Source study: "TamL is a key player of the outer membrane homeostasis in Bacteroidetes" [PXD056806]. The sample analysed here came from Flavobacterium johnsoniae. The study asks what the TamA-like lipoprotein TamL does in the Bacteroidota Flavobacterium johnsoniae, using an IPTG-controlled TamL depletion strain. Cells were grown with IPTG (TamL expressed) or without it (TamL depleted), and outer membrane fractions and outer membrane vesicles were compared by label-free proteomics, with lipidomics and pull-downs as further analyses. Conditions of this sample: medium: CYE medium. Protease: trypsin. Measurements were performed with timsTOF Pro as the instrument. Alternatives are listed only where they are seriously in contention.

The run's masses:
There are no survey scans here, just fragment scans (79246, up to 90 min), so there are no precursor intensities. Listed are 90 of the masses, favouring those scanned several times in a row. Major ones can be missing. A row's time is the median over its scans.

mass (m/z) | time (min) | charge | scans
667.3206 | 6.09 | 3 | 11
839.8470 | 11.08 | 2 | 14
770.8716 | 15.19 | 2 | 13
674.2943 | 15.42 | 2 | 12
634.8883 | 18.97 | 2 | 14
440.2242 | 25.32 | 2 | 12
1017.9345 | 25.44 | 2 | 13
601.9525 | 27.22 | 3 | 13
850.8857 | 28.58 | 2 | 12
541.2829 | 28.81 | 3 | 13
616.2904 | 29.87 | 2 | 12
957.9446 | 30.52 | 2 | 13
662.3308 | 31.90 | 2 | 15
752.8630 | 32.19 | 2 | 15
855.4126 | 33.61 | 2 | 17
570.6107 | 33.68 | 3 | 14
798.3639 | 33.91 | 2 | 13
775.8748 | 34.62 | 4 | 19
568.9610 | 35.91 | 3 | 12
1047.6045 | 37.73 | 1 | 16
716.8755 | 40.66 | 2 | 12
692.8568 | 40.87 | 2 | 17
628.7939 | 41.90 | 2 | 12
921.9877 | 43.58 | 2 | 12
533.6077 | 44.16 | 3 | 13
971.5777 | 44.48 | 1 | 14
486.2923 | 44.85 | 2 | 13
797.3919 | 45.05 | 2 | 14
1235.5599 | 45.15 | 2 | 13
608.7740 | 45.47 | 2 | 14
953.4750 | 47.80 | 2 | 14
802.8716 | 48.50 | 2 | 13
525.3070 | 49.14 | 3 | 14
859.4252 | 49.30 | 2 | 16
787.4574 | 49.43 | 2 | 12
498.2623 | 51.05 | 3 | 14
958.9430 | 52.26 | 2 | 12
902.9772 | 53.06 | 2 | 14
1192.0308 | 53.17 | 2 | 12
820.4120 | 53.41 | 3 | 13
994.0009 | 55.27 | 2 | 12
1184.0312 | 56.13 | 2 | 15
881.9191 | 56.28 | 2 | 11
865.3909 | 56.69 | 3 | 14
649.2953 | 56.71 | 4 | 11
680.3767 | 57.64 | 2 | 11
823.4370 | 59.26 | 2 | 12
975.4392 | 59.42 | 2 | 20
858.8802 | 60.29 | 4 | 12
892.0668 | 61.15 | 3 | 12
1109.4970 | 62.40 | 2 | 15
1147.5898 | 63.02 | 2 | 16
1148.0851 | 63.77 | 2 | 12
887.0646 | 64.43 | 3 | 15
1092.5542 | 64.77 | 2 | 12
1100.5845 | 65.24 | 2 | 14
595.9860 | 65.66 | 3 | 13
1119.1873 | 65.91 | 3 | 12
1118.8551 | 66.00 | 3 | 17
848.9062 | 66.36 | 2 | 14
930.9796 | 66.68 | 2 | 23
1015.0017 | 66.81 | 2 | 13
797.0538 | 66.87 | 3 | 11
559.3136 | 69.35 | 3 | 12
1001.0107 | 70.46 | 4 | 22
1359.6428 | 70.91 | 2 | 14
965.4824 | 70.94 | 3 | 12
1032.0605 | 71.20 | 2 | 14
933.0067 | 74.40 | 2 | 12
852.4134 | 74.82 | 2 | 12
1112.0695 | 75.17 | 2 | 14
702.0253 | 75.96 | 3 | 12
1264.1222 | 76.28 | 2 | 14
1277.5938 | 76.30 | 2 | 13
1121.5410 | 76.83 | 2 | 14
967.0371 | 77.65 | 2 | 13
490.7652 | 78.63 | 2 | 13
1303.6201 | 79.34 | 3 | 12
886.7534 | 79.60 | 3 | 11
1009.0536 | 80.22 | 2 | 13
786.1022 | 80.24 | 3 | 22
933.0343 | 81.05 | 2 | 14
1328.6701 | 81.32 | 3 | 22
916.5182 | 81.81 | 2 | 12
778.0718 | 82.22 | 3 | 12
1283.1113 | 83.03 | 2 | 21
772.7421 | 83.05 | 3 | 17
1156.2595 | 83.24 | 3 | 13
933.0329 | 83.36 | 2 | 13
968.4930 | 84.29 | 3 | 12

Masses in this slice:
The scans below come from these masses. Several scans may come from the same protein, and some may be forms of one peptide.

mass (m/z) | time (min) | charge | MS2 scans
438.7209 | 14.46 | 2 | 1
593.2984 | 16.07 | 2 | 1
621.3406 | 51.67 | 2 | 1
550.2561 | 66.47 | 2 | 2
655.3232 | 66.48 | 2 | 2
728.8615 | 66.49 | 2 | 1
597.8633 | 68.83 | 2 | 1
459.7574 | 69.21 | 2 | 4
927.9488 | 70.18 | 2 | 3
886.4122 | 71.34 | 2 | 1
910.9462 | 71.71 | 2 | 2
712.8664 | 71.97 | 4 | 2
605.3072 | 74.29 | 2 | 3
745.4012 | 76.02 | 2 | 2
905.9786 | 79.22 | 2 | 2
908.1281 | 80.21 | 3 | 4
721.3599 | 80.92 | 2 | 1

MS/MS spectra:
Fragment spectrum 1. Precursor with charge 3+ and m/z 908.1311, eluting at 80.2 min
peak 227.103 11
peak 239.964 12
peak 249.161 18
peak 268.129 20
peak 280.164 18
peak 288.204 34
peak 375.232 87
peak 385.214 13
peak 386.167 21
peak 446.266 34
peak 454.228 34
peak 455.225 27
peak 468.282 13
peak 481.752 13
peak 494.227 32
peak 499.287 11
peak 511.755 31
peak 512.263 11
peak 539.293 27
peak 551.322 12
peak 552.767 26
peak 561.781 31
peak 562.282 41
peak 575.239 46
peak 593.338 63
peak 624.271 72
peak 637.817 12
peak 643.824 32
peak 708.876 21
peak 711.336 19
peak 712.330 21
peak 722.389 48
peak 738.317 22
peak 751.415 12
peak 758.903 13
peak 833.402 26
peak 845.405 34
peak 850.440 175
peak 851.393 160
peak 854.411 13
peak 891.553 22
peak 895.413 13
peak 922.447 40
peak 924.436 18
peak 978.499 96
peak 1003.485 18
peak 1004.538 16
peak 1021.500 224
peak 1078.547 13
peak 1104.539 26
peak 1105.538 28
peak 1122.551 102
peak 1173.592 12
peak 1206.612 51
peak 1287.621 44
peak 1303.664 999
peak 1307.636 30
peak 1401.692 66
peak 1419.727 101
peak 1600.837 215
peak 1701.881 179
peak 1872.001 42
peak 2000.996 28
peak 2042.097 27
Interpretation: YITDMGGIAVTPSIPEVQQEFASLR (very strong, 99%)
From: Ferritin (Fjoh_0690, A5FM49)
Assigned peaks: 1303.66 (y11); 1021.50 (b10); 1600.84 (y14); 1701.88 (y15); 850.44 (y7); 851.39 (b8); 1122.55 (b11); 1419.73 (b14); 978.50 (y8); 375.23 (y3); 624.27 (b5); 1401.69 (b14-H2O); 593.34 (y5); 1206.61 (y10); 722.39 (y6); 1872.00 (y17); 922.45 (b9); 446.27 (y4); 288.20 (y2); 454.23 (int PEVQ); 643.82 (y11-NH3²⁺); 1105.54 (b11-H2O 13C); 2001.00 (b19); 2042.10 (y19); 539.29 (y9²⁺); 1104.54 (b11-H2O); 833.40 (b8-H2O); 738.32 (b7); 386.17 (int QQE); 708.88 (y12²⁺); 711.34 (int PEVQQE); 1003.49 (b10-H2O); 249.16 (a2); 227.10 (int PE)

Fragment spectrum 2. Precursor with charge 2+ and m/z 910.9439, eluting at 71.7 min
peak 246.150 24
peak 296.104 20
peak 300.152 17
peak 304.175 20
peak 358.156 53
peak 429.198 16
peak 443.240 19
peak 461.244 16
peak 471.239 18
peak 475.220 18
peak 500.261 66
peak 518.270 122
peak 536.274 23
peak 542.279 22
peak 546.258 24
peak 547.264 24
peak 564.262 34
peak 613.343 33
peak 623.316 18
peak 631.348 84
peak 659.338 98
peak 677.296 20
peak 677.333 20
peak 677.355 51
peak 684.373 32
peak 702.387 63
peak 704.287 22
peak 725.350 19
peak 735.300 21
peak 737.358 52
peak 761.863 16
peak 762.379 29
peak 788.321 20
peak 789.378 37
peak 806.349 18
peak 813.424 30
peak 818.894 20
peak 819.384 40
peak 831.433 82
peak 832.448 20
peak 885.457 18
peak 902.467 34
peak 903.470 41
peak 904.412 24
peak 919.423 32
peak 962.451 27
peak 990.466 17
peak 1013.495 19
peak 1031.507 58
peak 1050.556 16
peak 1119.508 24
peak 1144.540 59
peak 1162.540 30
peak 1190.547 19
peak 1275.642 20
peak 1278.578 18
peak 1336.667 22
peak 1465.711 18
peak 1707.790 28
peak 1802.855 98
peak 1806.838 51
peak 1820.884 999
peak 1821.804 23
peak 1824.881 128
Interpretation: LADT[Dehydrated]YLMEAEALGGTGAR (weak, 60%); else LAD[Dehydrated]TYLMEAEALGGTGAR (very weak, 5%)
Localization is not certain.
From: Starch-binding associating with outer membrane (SAMN05444388_101373, A0A1M5GES7), if the peptide is right
Assigned peaks for the first candidate: 1820.88 (precursor); 518.27 (y6); 659.34 (b6); 631.35 (y7); 831.43 (y9); 500.26 (y6-H2O); 702.39 (y8); 1144.54 (y12-H2O); 1031.51 (y11); 902.47 (y10); 613.34 (y7-H2O); 919.42 (b8); 684.37 (y8-H2O); 1162.54 (y12); 813.42 (y9-H2O); 1707.79 (y17); 1119.51 (b10); 546.26 (b5); 818.89 (y16²⁺); 1275.64 (y13); 1013.50 (y11-H2O); 443.24 (y5-H2O); 1190.55 (b11); 475.22 (int DT[Dehydrated]YL); 885.46 (y10-NH3); 300.15 (b3); 990.47 (b9); 461.24 (y5)

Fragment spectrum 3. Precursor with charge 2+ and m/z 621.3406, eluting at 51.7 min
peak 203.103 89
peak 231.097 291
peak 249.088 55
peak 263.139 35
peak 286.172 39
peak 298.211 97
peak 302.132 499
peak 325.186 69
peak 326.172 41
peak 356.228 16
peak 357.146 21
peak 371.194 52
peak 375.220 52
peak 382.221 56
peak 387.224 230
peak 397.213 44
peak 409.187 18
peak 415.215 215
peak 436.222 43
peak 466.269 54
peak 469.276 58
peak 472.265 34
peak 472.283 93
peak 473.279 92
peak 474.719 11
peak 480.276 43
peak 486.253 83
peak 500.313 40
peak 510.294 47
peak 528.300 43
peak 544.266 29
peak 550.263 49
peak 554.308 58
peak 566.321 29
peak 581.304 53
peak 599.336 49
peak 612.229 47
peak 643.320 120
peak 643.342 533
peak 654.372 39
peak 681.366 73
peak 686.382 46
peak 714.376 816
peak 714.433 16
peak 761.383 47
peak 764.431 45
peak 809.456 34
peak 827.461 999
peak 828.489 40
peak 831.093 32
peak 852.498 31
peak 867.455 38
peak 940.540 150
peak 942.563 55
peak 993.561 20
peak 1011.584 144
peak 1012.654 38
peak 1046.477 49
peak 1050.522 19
Interpretation: TEAIIAGNPLDK (very strong, 99%)
From: Aldehyde dehydrogenase (Fjoh_2967, A5FFM7)
Assigned peaks: 827.46 (y8); 714.38 (y7); 643.34 (y6); 302.13 (b3); 231.10 (b2); 387.22 (a4); 415.22 (b4); 940.54 (y9); 1011.58 (y10); 298.21 (int AII); 472.28 (y4); 203.10 (a2); 325.19 (int NPL); 375.22 (y3); 599.34 (b6); 510.29 (b5-H2O); 397.21 (b4-H2O); 528.30 (b5); 326.17 (int PLD); 867.46 (b9); 809.46 (y8-H2O); 993.56 (y10-H2O)

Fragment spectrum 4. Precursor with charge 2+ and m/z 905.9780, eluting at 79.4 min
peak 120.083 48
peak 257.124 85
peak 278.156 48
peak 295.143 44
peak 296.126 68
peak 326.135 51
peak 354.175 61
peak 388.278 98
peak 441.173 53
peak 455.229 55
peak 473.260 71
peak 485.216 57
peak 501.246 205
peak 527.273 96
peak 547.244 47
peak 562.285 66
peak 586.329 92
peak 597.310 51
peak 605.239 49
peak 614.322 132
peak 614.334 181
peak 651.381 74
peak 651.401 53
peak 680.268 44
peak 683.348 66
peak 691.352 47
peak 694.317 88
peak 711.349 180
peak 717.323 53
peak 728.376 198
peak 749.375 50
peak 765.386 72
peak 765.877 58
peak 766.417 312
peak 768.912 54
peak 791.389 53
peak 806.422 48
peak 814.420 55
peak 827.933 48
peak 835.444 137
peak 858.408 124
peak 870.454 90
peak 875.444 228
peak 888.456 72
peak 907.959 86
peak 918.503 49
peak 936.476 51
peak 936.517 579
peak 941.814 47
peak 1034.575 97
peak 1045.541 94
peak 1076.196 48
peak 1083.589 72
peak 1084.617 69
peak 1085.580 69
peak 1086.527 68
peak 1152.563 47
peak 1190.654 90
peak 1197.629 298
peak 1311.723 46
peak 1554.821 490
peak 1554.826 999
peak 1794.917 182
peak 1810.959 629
Interpretation: AANPFLNFGIN[Deamidated]TYVIR (very strong, 98%)
From: Starch-binding associating with outer membrane (SAMN05444388_101373, A0A1M5GES7)
Assigned peaks: 1554.83 (y13); 1810.96 (precursor); 936.52 (y8); 766.42 (y6); 1197.63 (y10); 875.44 (b8); 501.25 (b5); 728.38 (b7); 614.33 (b6); 711.35 (b7-NH3); 858.41 (b8-NH3); 1045.54 (b10); 870.45 (y15²⁺); 257.12 (b3); 651.38 (y5); 1083.59 (y9); 354.18 (b4); 768.91 (y13-H2O²⁺); 597.31 (b6-NH3); 749.38 (y6-NH3); 918.50 (y8-H2O); 120.08 (imm. F)

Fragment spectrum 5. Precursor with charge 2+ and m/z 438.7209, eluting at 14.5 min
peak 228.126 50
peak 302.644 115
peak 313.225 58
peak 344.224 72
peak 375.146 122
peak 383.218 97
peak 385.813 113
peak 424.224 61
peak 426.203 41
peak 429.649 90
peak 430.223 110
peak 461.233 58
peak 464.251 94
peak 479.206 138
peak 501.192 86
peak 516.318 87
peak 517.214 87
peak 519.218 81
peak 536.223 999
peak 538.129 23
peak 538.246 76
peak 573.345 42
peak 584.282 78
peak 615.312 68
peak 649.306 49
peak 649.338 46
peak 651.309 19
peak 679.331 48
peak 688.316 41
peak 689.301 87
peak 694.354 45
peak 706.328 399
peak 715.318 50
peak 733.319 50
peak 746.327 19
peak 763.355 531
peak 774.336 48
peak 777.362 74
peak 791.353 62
Interpretation: LGGIGSC[Carbamidomethyl]GR (very strong, 99%)
From: Fjo17 (fjo17, Q8KRP1)
Assigned peaks: 536.22 (y5); 763.36 (y8); 706.33 (y7); 479.21 (y4); 375.15 (y3-NH3); 689.30 (y7-NH3); 649.31 (y6); 688.32 (y7-H2O); 746.33 (y8-NH3)

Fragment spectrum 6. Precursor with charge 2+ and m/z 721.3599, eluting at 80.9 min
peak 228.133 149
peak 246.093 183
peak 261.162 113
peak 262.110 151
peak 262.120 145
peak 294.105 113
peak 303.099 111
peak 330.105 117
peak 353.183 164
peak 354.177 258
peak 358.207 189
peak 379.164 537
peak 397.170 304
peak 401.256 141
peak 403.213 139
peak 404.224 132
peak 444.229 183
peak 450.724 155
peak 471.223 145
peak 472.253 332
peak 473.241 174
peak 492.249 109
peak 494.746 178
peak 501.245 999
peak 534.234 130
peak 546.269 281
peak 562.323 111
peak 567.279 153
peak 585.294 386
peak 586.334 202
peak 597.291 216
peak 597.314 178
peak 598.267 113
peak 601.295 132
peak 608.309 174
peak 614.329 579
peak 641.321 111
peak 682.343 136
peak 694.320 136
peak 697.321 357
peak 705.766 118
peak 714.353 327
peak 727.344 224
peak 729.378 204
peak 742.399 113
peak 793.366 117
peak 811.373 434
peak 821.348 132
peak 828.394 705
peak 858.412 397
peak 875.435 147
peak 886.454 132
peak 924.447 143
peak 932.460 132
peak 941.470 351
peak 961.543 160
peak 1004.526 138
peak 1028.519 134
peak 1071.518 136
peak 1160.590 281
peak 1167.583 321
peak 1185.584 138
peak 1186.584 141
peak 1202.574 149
Against scan 4, this peptide measures about 369.24 Da lighter. Shared peaks include scan 4's b4, b5, b6 and b8. Moved by the same mass: that scan's y6 to 397.17 (y3 here), y8 to 567.28 (y5 here), y9 to 714.35 (y6 here), y10 to 828.39 (y7 here), y13 to 1185.58 (y10 here).
Interpretation: AANPFLNFGINTY (very strong, 99%)
From: Starch-binding associating with outer membrane (SAMN05444388_101373, A0A1M5GES7)
Assigned peaks: 501.25 (b5); 828.39 (y7); 614.33 (b6); 379.16 (y3-H2O); 858.41 (b8-NH3); 697.32 (y6-NH3); 941.47 (y8); 472.25 (int NPFL); 714.35 (y6); 1167.58 (y10-H2O); 397.17 (y3); 354.18 (b4); 586.33 (a6); 567.28 (y5); 228.13 (int LN); 875.44 (b8); 262.12 (int NF); 924.45 (y8-NH3); 1186.58 (y10 13C); 1185.58 (y10); 1071.52 (y9-NH3); 1028.52 (b10-NH3); 932.46 (b9); 492.25 (y4-H2O)

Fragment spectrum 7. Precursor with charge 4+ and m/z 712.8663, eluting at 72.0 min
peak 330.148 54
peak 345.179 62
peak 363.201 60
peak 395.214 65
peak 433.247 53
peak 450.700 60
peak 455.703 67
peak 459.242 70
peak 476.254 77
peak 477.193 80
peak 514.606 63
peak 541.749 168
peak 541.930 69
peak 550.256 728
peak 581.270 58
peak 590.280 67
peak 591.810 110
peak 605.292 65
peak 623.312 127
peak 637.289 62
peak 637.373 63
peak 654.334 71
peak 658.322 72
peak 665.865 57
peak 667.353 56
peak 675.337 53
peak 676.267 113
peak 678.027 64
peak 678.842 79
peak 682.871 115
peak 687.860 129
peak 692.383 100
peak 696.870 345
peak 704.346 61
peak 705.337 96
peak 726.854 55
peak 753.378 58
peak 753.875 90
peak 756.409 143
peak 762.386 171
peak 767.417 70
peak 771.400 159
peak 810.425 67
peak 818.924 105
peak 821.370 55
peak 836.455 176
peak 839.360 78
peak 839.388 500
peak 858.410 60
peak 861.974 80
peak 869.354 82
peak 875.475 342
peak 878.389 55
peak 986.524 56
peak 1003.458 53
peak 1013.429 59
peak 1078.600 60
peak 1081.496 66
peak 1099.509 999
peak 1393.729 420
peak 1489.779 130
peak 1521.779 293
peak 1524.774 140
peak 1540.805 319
Interpretation: LAFKGFTANKNEAFPIPYSEFNNTK (strong, 90%)
From: Starch-binding associating with outer membrane (SAMN05444388_101373, A0A1M5GES7)
Assigned peaks: 1099.51 (y9); 550.26 (y9²⁺); 839.39 (y7); 696.87 (b13²⁺); 875.48 (b16²⁺); 1521.78 (b14-H2O); 836.46 (b8); 541.75 (y9-NH3²⁺); 687.86 (b13-H2O²⁺); 623.31 (y5); 818.92 (b15²⁺); 476.25 (y4); 810.43 (b15-NH3²⁺); 1081.50 (y9-H2O); 605.29 (y5-H2O); 345.18 (y3-NH3); 1078.60 (b10); 821.37 (y7-H2O)

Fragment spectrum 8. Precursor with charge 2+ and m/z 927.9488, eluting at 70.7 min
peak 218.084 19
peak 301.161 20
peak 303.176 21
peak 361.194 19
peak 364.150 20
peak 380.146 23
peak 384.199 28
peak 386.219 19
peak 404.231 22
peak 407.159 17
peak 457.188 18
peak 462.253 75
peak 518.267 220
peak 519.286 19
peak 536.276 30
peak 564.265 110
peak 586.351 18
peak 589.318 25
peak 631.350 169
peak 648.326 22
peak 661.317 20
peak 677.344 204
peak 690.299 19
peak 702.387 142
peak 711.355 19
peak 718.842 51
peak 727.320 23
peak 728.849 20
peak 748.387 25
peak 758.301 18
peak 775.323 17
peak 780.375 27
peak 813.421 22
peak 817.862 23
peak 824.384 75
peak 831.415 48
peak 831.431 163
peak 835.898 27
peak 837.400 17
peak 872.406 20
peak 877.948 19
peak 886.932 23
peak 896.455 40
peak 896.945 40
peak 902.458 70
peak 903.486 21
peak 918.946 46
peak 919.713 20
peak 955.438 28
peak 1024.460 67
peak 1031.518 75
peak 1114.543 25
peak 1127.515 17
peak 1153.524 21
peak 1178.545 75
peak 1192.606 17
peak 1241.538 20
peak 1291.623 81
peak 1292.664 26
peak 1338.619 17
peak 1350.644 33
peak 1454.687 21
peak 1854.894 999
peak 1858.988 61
Interpretation: LADTYLM[Oxidation]EAEALGGTGAR (very strong, 99%)
From: Starch-binding associating with outer membrane (SAMN05444388_101373, A0A1M5GES7)
Assigned peaks: 1854.89 (precursor); 518.27 (y6); 677.34 (b6); 631.35 (y7); 831.43 (y9); 702.39 (y8); 564.27 (b5); 1291.62 (y13); 1031.52 (y11); 824.38 (b7); 1178.55 (y12); 902.46 (y10); 1024.46 (b9); 718.84 (y14-H2O²⁺); 918.95 (precursor-H2O²⁺); 835.90 (y16²⁺); 1114.54 (y12-CH4SO); 380.15 (int DTY); 813.42 (y9-H2O); 404.23 (y4); 303.18 (y3); 1454.69 (y14); 386.22 (y4-H2O)

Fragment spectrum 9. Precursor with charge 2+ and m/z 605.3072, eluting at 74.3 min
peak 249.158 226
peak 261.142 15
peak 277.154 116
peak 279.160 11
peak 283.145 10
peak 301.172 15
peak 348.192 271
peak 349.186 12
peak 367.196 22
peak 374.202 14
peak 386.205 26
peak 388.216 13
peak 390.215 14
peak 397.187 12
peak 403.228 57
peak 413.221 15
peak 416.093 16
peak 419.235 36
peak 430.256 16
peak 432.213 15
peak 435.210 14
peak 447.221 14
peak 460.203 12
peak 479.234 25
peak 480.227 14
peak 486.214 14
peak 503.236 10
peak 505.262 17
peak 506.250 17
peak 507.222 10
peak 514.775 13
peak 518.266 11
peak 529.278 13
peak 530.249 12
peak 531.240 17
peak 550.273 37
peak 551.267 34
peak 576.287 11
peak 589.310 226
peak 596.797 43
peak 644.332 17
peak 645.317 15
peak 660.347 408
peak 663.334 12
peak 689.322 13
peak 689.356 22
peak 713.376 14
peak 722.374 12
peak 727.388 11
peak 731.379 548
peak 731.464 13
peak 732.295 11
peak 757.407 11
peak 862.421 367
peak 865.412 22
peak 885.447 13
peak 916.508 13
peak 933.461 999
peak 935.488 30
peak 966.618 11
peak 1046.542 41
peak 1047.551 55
Interpretation: YLAMAAWLDR (very strong, 99%)
From: Ferritin (Fjoh_0690, A5FM49)
Assigned peaks: 933.46 (y8); 731.38 (y6); 660.35 (y5); 862.42 (y7); 348.19 (b3); 589.31 (y4); 249.16 (a2); 277.15 (b2); 403.23 (y3); 596.80 (precursor-NH3²⁺); 1046.54 (y9); 550.27 (b5); 386.21 (y3-NH3); 479.23 (b4); 713.38 (y6-H2O); 514.78 (y9-H2O²⁺); 460.20 (int MAAW)

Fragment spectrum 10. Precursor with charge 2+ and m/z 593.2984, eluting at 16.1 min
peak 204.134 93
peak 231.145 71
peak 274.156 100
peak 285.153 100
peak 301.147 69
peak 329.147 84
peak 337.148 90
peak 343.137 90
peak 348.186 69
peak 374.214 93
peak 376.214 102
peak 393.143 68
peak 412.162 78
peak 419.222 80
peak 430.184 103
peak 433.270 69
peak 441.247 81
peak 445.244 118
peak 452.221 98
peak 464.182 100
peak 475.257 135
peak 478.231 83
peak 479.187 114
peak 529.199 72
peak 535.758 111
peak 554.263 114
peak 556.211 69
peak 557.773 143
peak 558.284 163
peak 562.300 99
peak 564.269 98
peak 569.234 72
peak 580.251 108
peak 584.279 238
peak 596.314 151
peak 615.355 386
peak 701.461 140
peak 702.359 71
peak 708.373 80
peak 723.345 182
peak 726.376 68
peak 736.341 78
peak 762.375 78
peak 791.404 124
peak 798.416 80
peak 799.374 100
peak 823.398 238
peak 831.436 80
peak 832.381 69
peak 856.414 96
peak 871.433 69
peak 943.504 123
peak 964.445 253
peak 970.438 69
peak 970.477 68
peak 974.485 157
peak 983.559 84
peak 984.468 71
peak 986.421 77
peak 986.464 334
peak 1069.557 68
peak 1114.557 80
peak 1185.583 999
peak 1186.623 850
Interpretation: AKYDNYINGK (very strong, 99%)
From: Aldehyde dehydrogenase (Fjoh_2967, A5FFM7)
Assigned peaks: 986.46 (y8); 964.45 (b8-H2O); 823.40 (y7); 204.13 (y2); 478.23 (b4); 708.37 (y6); 1114.56 (y9); 301.15 (y3-NH3)

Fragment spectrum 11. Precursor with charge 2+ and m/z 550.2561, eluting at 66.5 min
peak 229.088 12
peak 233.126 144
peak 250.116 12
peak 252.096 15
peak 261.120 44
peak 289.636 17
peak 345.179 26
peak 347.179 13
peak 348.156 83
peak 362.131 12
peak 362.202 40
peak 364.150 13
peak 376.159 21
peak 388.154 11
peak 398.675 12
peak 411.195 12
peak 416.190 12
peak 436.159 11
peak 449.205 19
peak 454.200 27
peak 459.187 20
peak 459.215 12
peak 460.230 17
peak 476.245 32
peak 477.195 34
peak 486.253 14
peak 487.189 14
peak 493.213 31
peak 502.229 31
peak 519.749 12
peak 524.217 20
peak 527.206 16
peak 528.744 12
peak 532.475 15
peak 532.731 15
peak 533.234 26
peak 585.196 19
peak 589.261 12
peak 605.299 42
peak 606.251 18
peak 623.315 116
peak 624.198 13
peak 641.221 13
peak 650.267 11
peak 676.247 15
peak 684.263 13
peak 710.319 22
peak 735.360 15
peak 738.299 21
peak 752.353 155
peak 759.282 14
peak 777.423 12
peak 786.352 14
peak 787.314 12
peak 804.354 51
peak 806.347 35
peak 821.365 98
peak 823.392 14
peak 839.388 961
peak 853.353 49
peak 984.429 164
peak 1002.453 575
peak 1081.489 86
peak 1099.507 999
Relative to scan 7, the neutral mass is about 1748.94 Da lighter. Shared peaks include scan 7's y4, y5 and y7.
Interpretation: PYSEFNNTK (very strong, 99%)
From: Starch-binding associating with outer membrane (SAMN05444388_101373, A0A1M5GES7)
Assigned peaks: 1099.51 (precursor); 839.39 (y7); 1002.45 (y8); 984.43 (y8-H2O); 752.35 (y6); 233.13 (a2); 623.32 (y5); 821.37 (y7-H2O); 348.16 (b3); 261.12 (b2); 605.30 (y5-H2O); 362.20 (y3); 477.20 (b4); 476.25 (y4); 493.21 (y8-NH3²⁺); 345.18 (y3-NH3); 738.30 (b6); 376.16 (int FNN); 459.19 (b4-H2O); 449.21 (a4); 606.25 (b5-H2O); 364.15 (int SEF); 459.22 (y4-NH3); 411.20 (y7-H2O²⁺)

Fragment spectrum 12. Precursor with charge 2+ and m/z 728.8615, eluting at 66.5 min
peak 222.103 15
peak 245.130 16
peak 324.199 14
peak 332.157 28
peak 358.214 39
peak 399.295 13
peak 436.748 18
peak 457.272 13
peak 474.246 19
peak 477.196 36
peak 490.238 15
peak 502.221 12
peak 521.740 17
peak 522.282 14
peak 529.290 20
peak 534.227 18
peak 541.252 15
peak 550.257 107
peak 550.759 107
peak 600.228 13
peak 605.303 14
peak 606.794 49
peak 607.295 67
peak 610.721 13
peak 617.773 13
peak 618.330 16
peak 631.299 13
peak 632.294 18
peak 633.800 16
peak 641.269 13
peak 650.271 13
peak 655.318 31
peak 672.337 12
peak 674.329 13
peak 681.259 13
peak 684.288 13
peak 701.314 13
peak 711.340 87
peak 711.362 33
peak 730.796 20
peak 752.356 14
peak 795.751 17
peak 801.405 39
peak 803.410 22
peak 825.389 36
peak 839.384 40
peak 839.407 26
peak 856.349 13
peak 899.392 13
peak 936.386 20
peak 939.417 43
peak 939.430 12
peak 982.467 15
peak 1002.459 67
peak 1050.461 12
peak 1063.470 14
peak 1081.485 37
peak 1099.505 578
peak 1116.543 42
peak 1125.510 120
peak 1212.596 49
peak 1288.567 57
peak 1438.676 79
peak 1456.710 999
Relative to scan 11, this peptide measures about 357.21 Da heavier. The peaks in common include scan 11's y6, y7 and y8. Shifted by that mass: that scan's b2 to 618.33 (b5 here).
Interpretation: FPIPYSEFNNTK (very strong, 99%)
From: Starch-binding associating with outer membrane (SAMN05444388_101373, A0A1M5GES7)
Assigned peaks: 1456.71 (precursor); 1099.51 (y9); 550.76 (y9²⁺ 13C); 550.26 (y9²⁺); 607.30 (y10²⁺ 13C); 1002.46 (y8); 606.79 (y10²⁺); 1212.60 (y10); 839.38 (y7); 358.21 (b3); 1081.49 (y9-H2O); 477.20 (int PYSE); 655.32 (y11²⁺); 618.33 (b5); 245.13 (b2); 541.25 (y9-H2O²⁺); 605.30 (y5-H2O); 752.36 (y6)

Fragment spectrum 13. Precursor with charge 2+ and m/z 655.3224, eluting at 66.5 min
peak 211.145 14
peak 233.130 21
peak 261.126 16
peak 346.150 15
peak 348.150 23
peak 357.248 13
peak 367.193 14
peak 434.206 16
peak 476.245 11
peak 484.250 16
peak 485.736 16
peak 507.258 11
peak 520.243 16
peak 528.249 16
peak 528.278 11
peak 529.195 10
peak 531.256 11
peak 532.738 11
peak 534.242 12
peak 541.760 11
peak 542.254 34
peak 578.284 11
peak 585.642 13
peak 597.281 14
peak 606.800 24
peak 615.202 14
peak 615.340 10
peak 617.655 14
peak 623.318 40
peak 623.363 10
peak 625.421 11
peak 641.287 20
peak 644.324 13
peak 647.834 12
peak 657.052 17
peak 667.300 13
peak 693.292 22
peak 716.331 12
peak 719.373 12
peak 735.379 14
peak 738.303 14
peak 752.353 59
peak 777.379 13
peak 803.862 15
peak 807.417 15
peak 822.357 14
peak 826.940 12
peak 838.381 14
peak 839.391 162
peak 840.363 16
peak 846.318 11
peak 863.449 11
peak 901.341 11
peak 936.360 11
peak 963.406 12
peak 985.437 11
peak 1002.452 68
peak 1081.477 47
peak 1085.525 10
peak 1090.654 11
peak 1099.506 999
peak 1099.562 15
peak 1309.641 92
Relative to scan 12, this peptide measures about 147.08 Da lighter. The peaks in common include scan 12's y6, y7, y8, y9 and y10²⁺.
Interpretation: PIPYSEFNNTK (very strong, 99%)
From: Starch-binding associating with outer membrane (SAMN05444388_101373, A0A1M5GES7)
Assigned peaks: 1099.51 (y9); 839.39 (y7); 1309.64 (precursor); 1002.45 (y8); 752.35 (y6); 623.32 (y5); 606.80 (y10²⁺); 233.13 (int PY-CO); 261.13 (int PY); 211.15 (b2); 822.36 (y7-NH3); 985.44 (y8-NH3); 476.25 (y4)

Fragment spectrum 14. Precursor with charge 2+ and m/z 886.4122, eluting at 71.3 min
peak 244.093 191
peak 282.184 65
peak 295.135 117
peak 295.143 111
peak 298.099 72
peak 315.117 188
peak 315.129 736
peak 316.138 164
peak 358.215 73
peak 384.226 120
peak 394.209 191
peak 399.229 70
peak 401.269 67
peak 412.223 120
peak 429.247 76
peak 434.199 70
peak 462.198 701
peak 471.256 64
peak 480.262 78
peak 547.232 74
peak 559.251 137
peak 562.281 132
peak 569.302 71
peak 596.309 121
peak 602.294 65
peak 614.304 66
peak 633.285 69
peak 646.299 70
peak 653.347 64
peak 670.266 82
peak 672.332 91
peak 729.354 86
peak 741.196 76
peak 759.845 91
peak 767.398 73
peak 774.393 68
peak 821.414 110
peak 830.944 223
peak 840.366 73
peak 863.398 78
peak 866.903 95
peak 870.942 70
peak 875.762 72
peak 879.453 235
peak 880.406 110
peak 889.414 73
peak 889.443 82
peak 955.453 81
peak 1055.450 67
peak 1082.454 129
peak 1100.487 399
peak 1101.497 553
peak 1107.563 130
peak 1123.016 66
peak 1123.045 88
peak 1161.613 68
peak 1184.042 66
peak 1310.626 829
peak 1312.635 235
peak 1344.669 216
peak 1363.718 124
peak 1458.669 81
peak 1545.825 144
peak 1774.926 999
Interpretation: NEAFPIPYSEFNN[Deamidated]TK (weak, 40%); else NEAFPIPYSEFN[Deamidated]NTK (weak, 40%)
Localization is not certain.
From: Starch-binding associating with outer membrane (SAMN05444388_101373, A0A1M5GES7)
Assigned peaks for the first candidate: 1310.63 (y11); 315.13 (b3); 462.20 (b4); 1100.49 (y9); 244.09 (b2); 559.25 (b5); 672.33 (b6); 729.35 (y12²⁺); 429.25 (int AFPI); 840.37 (y7); 358.22 (int FPI); 298.10 (b3-NH3); 471.26 (int PIPY)

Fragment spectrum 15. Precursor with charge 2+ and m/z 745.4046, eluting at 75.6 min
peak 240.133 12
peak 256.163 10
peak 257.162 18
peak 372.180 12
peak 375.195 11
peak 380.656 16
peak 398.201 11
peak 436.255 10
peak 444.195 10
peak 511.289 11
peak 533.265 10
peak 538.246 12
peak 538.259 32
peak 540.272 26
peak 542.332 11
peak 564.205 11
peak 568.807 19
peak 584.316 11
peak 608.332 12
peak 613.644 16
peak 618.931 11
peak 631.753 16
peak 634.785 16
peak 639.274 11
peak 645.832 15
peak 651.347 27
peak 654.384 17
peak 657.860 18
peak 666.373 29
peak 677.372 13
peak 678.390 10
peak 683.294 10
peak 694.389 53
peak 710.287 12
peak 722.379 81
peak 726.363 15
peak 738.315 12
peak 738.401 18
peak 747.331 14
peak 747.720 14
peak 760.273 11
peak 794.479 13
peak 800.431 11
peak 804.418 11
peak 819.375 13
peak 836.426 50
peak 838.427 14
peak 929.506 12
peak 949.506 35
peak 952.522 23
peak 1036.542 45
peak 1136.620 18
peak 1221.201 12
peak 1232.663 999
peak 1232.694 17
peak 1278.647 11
Interpretation: ASVPVSLNAIYAER (very strong, 99%)
From: Starch-binding associating with outer membrane (SAMN05444388_101373, A0A1M5GES7)
Assigned peaks: 1232.66 (y11); 722.38 (y6); 836.43 (y7); 1036.54 (y9); 949.51 (y8); 538.26 (y4); 666.37 (y12²⁺); 651.35 (y5); 657.86 (y12-NH3²⁺); 654.38 (b7); 608.33 (y11-NH3²⁺); 240.13 (b3-H2O); 511.29 (int PVSLN); 375.20 (y3); 436.26 (b5-H2O)

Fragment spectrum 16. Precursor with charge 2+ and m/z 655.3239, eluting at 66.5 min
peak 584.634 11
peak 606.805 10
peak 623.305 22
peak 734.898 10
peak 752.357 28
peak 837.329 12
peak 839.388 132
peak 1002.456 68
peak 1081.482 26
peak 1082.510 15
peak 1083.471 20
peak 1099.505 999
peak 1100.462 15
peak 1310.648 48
The same precursor as scan 13 and at about the same time. Recurring here: scan 13's y5, y6, y7, y8, y9 and y10²⁺.
Interpretation: PIPYSEFNNTK (very strong, 99%)
From: Starch-binding associating with outer membrane (SAMN05444388_101373, A0A1M5GES7)
Assigned peaks: 1099.51 (y9); 839.39 (y7); 1002.46 (y8); 752.36 (y6); 1081.48 (y9-H2O); 623.31 (y5); 606.81 (y10²⁺)

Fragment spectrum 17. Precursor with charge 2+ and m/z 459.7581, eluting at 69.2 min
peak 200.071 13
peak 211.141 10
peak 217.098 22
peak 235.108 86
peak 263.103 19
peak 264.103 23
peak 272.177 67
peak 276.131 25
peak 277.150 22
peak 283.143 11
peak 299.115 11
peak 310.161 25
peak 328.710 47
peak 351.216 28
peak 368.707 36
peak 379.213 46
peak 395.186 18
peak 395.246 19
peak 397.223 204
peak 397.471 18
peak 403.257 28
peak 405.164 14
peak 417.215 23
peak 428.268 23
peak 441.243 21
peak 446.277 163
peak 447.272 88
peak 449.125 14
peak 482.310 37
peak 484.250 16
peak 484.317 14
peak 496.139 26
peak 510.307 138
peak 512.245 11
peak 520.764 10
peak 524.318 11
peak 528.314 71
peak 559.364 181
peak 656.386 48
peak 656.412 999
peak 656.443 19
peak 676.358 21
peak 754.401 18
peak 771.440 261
Interpretation: no confident match

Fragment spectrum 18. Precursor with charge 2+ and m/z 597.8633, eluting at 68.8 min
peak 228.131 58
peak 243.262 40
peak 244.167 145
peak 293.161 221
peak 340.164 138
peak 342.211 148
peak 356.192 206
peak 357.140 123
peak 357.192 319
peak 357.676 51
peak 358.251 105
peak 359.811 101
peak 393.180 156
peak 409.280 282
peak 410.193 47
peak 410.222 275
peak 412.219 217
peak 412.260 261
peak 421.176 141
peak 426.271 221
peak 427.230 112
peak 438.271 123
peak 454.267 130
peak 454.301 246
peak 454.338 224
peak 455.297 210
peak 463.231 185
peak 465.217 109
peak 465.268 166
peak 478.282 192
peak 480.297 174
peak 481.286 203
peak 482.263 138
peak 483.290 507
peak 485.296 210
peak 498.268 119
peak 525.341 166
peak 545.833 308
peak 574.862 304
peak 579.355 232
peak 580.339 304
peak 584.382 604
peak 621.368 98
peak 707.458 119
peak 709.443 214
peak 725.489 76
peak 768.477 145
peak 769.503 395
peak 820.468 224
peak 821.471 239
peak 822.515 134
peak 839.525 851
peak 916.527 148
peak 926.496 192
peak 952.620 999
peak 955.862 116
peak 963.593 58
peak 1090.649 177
Interpretation: NQLAAIINIPK (very strong, 99%)
From: Helix-turn-helix-domain containing protein, AraC type (Fjoh_3749, A5FDF6)
Assigned peaks: 952.62 (y9); 839.53 (y8); 584.38 (y5); 454.30 (int IINI); 820.47 (b8-H2O); 356.19 (b3); 244.17 (y2); 822.52 (y8-NH3); 454.27 (y4-NH3); 438.27 (int INIP); 498.27 (b5); 427.23 (b4)

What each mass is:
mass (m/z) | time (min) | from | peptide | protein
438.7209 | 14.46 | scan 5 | LGGIGSC[Carbamidomethyl]GR | fjo17
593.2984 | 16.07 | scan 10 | AKYDNYINGK | Aldehyde dehydrogenase (A5FFM7)
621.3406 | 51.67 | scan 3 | TEAIIAGNPLDK | Aldehyde dehydrogenase (A5FFM7)
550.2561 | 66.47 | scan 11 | PYSEFNNTK | Starch-binding associating with outer membrane (A0A1M5GES7)
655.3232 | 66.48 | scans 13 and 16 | PIPYSEFNNTK | Starch-binding associating with outer membrane (A0A1M5GES7)
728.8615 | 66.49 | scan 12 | FPIPYSEFNNTK | Starch-binding associating with outer membrane (A0A1M5GES7)
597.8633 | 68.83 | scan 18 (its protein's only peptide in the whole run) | NQLAAIINIPK | Helix-turn-helix-domain containing protein, AraC type (A5FDF6) (rests on one peptide)
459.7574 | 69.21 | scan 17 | no label | -
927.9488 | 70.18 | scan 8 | LADTYLM[Oxidation]EAEALGGTGAR | Starch-binding associating with outer membrane (A0A1M5GES7)
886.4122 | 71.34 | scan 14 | NEAFPIPYSEFNN[Deamidated]TK (site uncertain) | Starch-binding associating with outer membrane (A0A1M5GES7)
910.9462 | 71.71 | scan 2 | LADT[Dehydrated]YLMEAEALGGTGAR (uncertain) | Starch-binding associating with outer membrane (A0A1M5GES7), if the peptide is right
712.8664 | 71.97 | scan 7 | LAFKGFTANKNEAFPIPYSEFNNTK | Starch-binding associating with outer membrane (A0A1M5GES7)
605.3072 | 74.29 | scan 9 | YLAMAAWLDR | Ferritin (A5FM49)
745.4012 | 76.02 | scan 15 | ASVPVSLNAIYAER | Starch-binding associating with outer membrane (A0A1M5GES7)
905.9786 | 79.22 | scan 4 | AANPFLNFGIN[Deamidated]TYVIR | Starch-binding associating with outer membrane (A0A1M5GES7)
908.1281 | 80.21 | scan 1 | YITDMGGIAVTPSIPEVQQEFASLR | Ferritin (A5FM49)
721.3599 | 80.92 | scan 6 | AANPFLNFGINTY | Starch-binding associating with outer membrane (A0A1M5GES7)

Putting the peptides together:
- Scans 1 and 9: 2 peptides of Ferritin (Fjoh_0690, A5FM49). These scans cover residues 33-42 and 69-93 of its 172 residues.
- Scans 3 and 10: 2 peptides of Aldehyde dehydrogenase (Fjoh_2967, A5FFM7). These scans cover residues 12-21 and 320-331 of its 501 residues.
- Scans 4, 6, 7, 8, 11, 12, 13, 14, 15 and 16: 9 peptides of Starch-binding associating with outer membrane (SAMN05444388_101373, A0A1M5GES7). These scans cover residues 395-428, 443-456 and 480-504 of its 511 residues. Scan 2 may belong here too.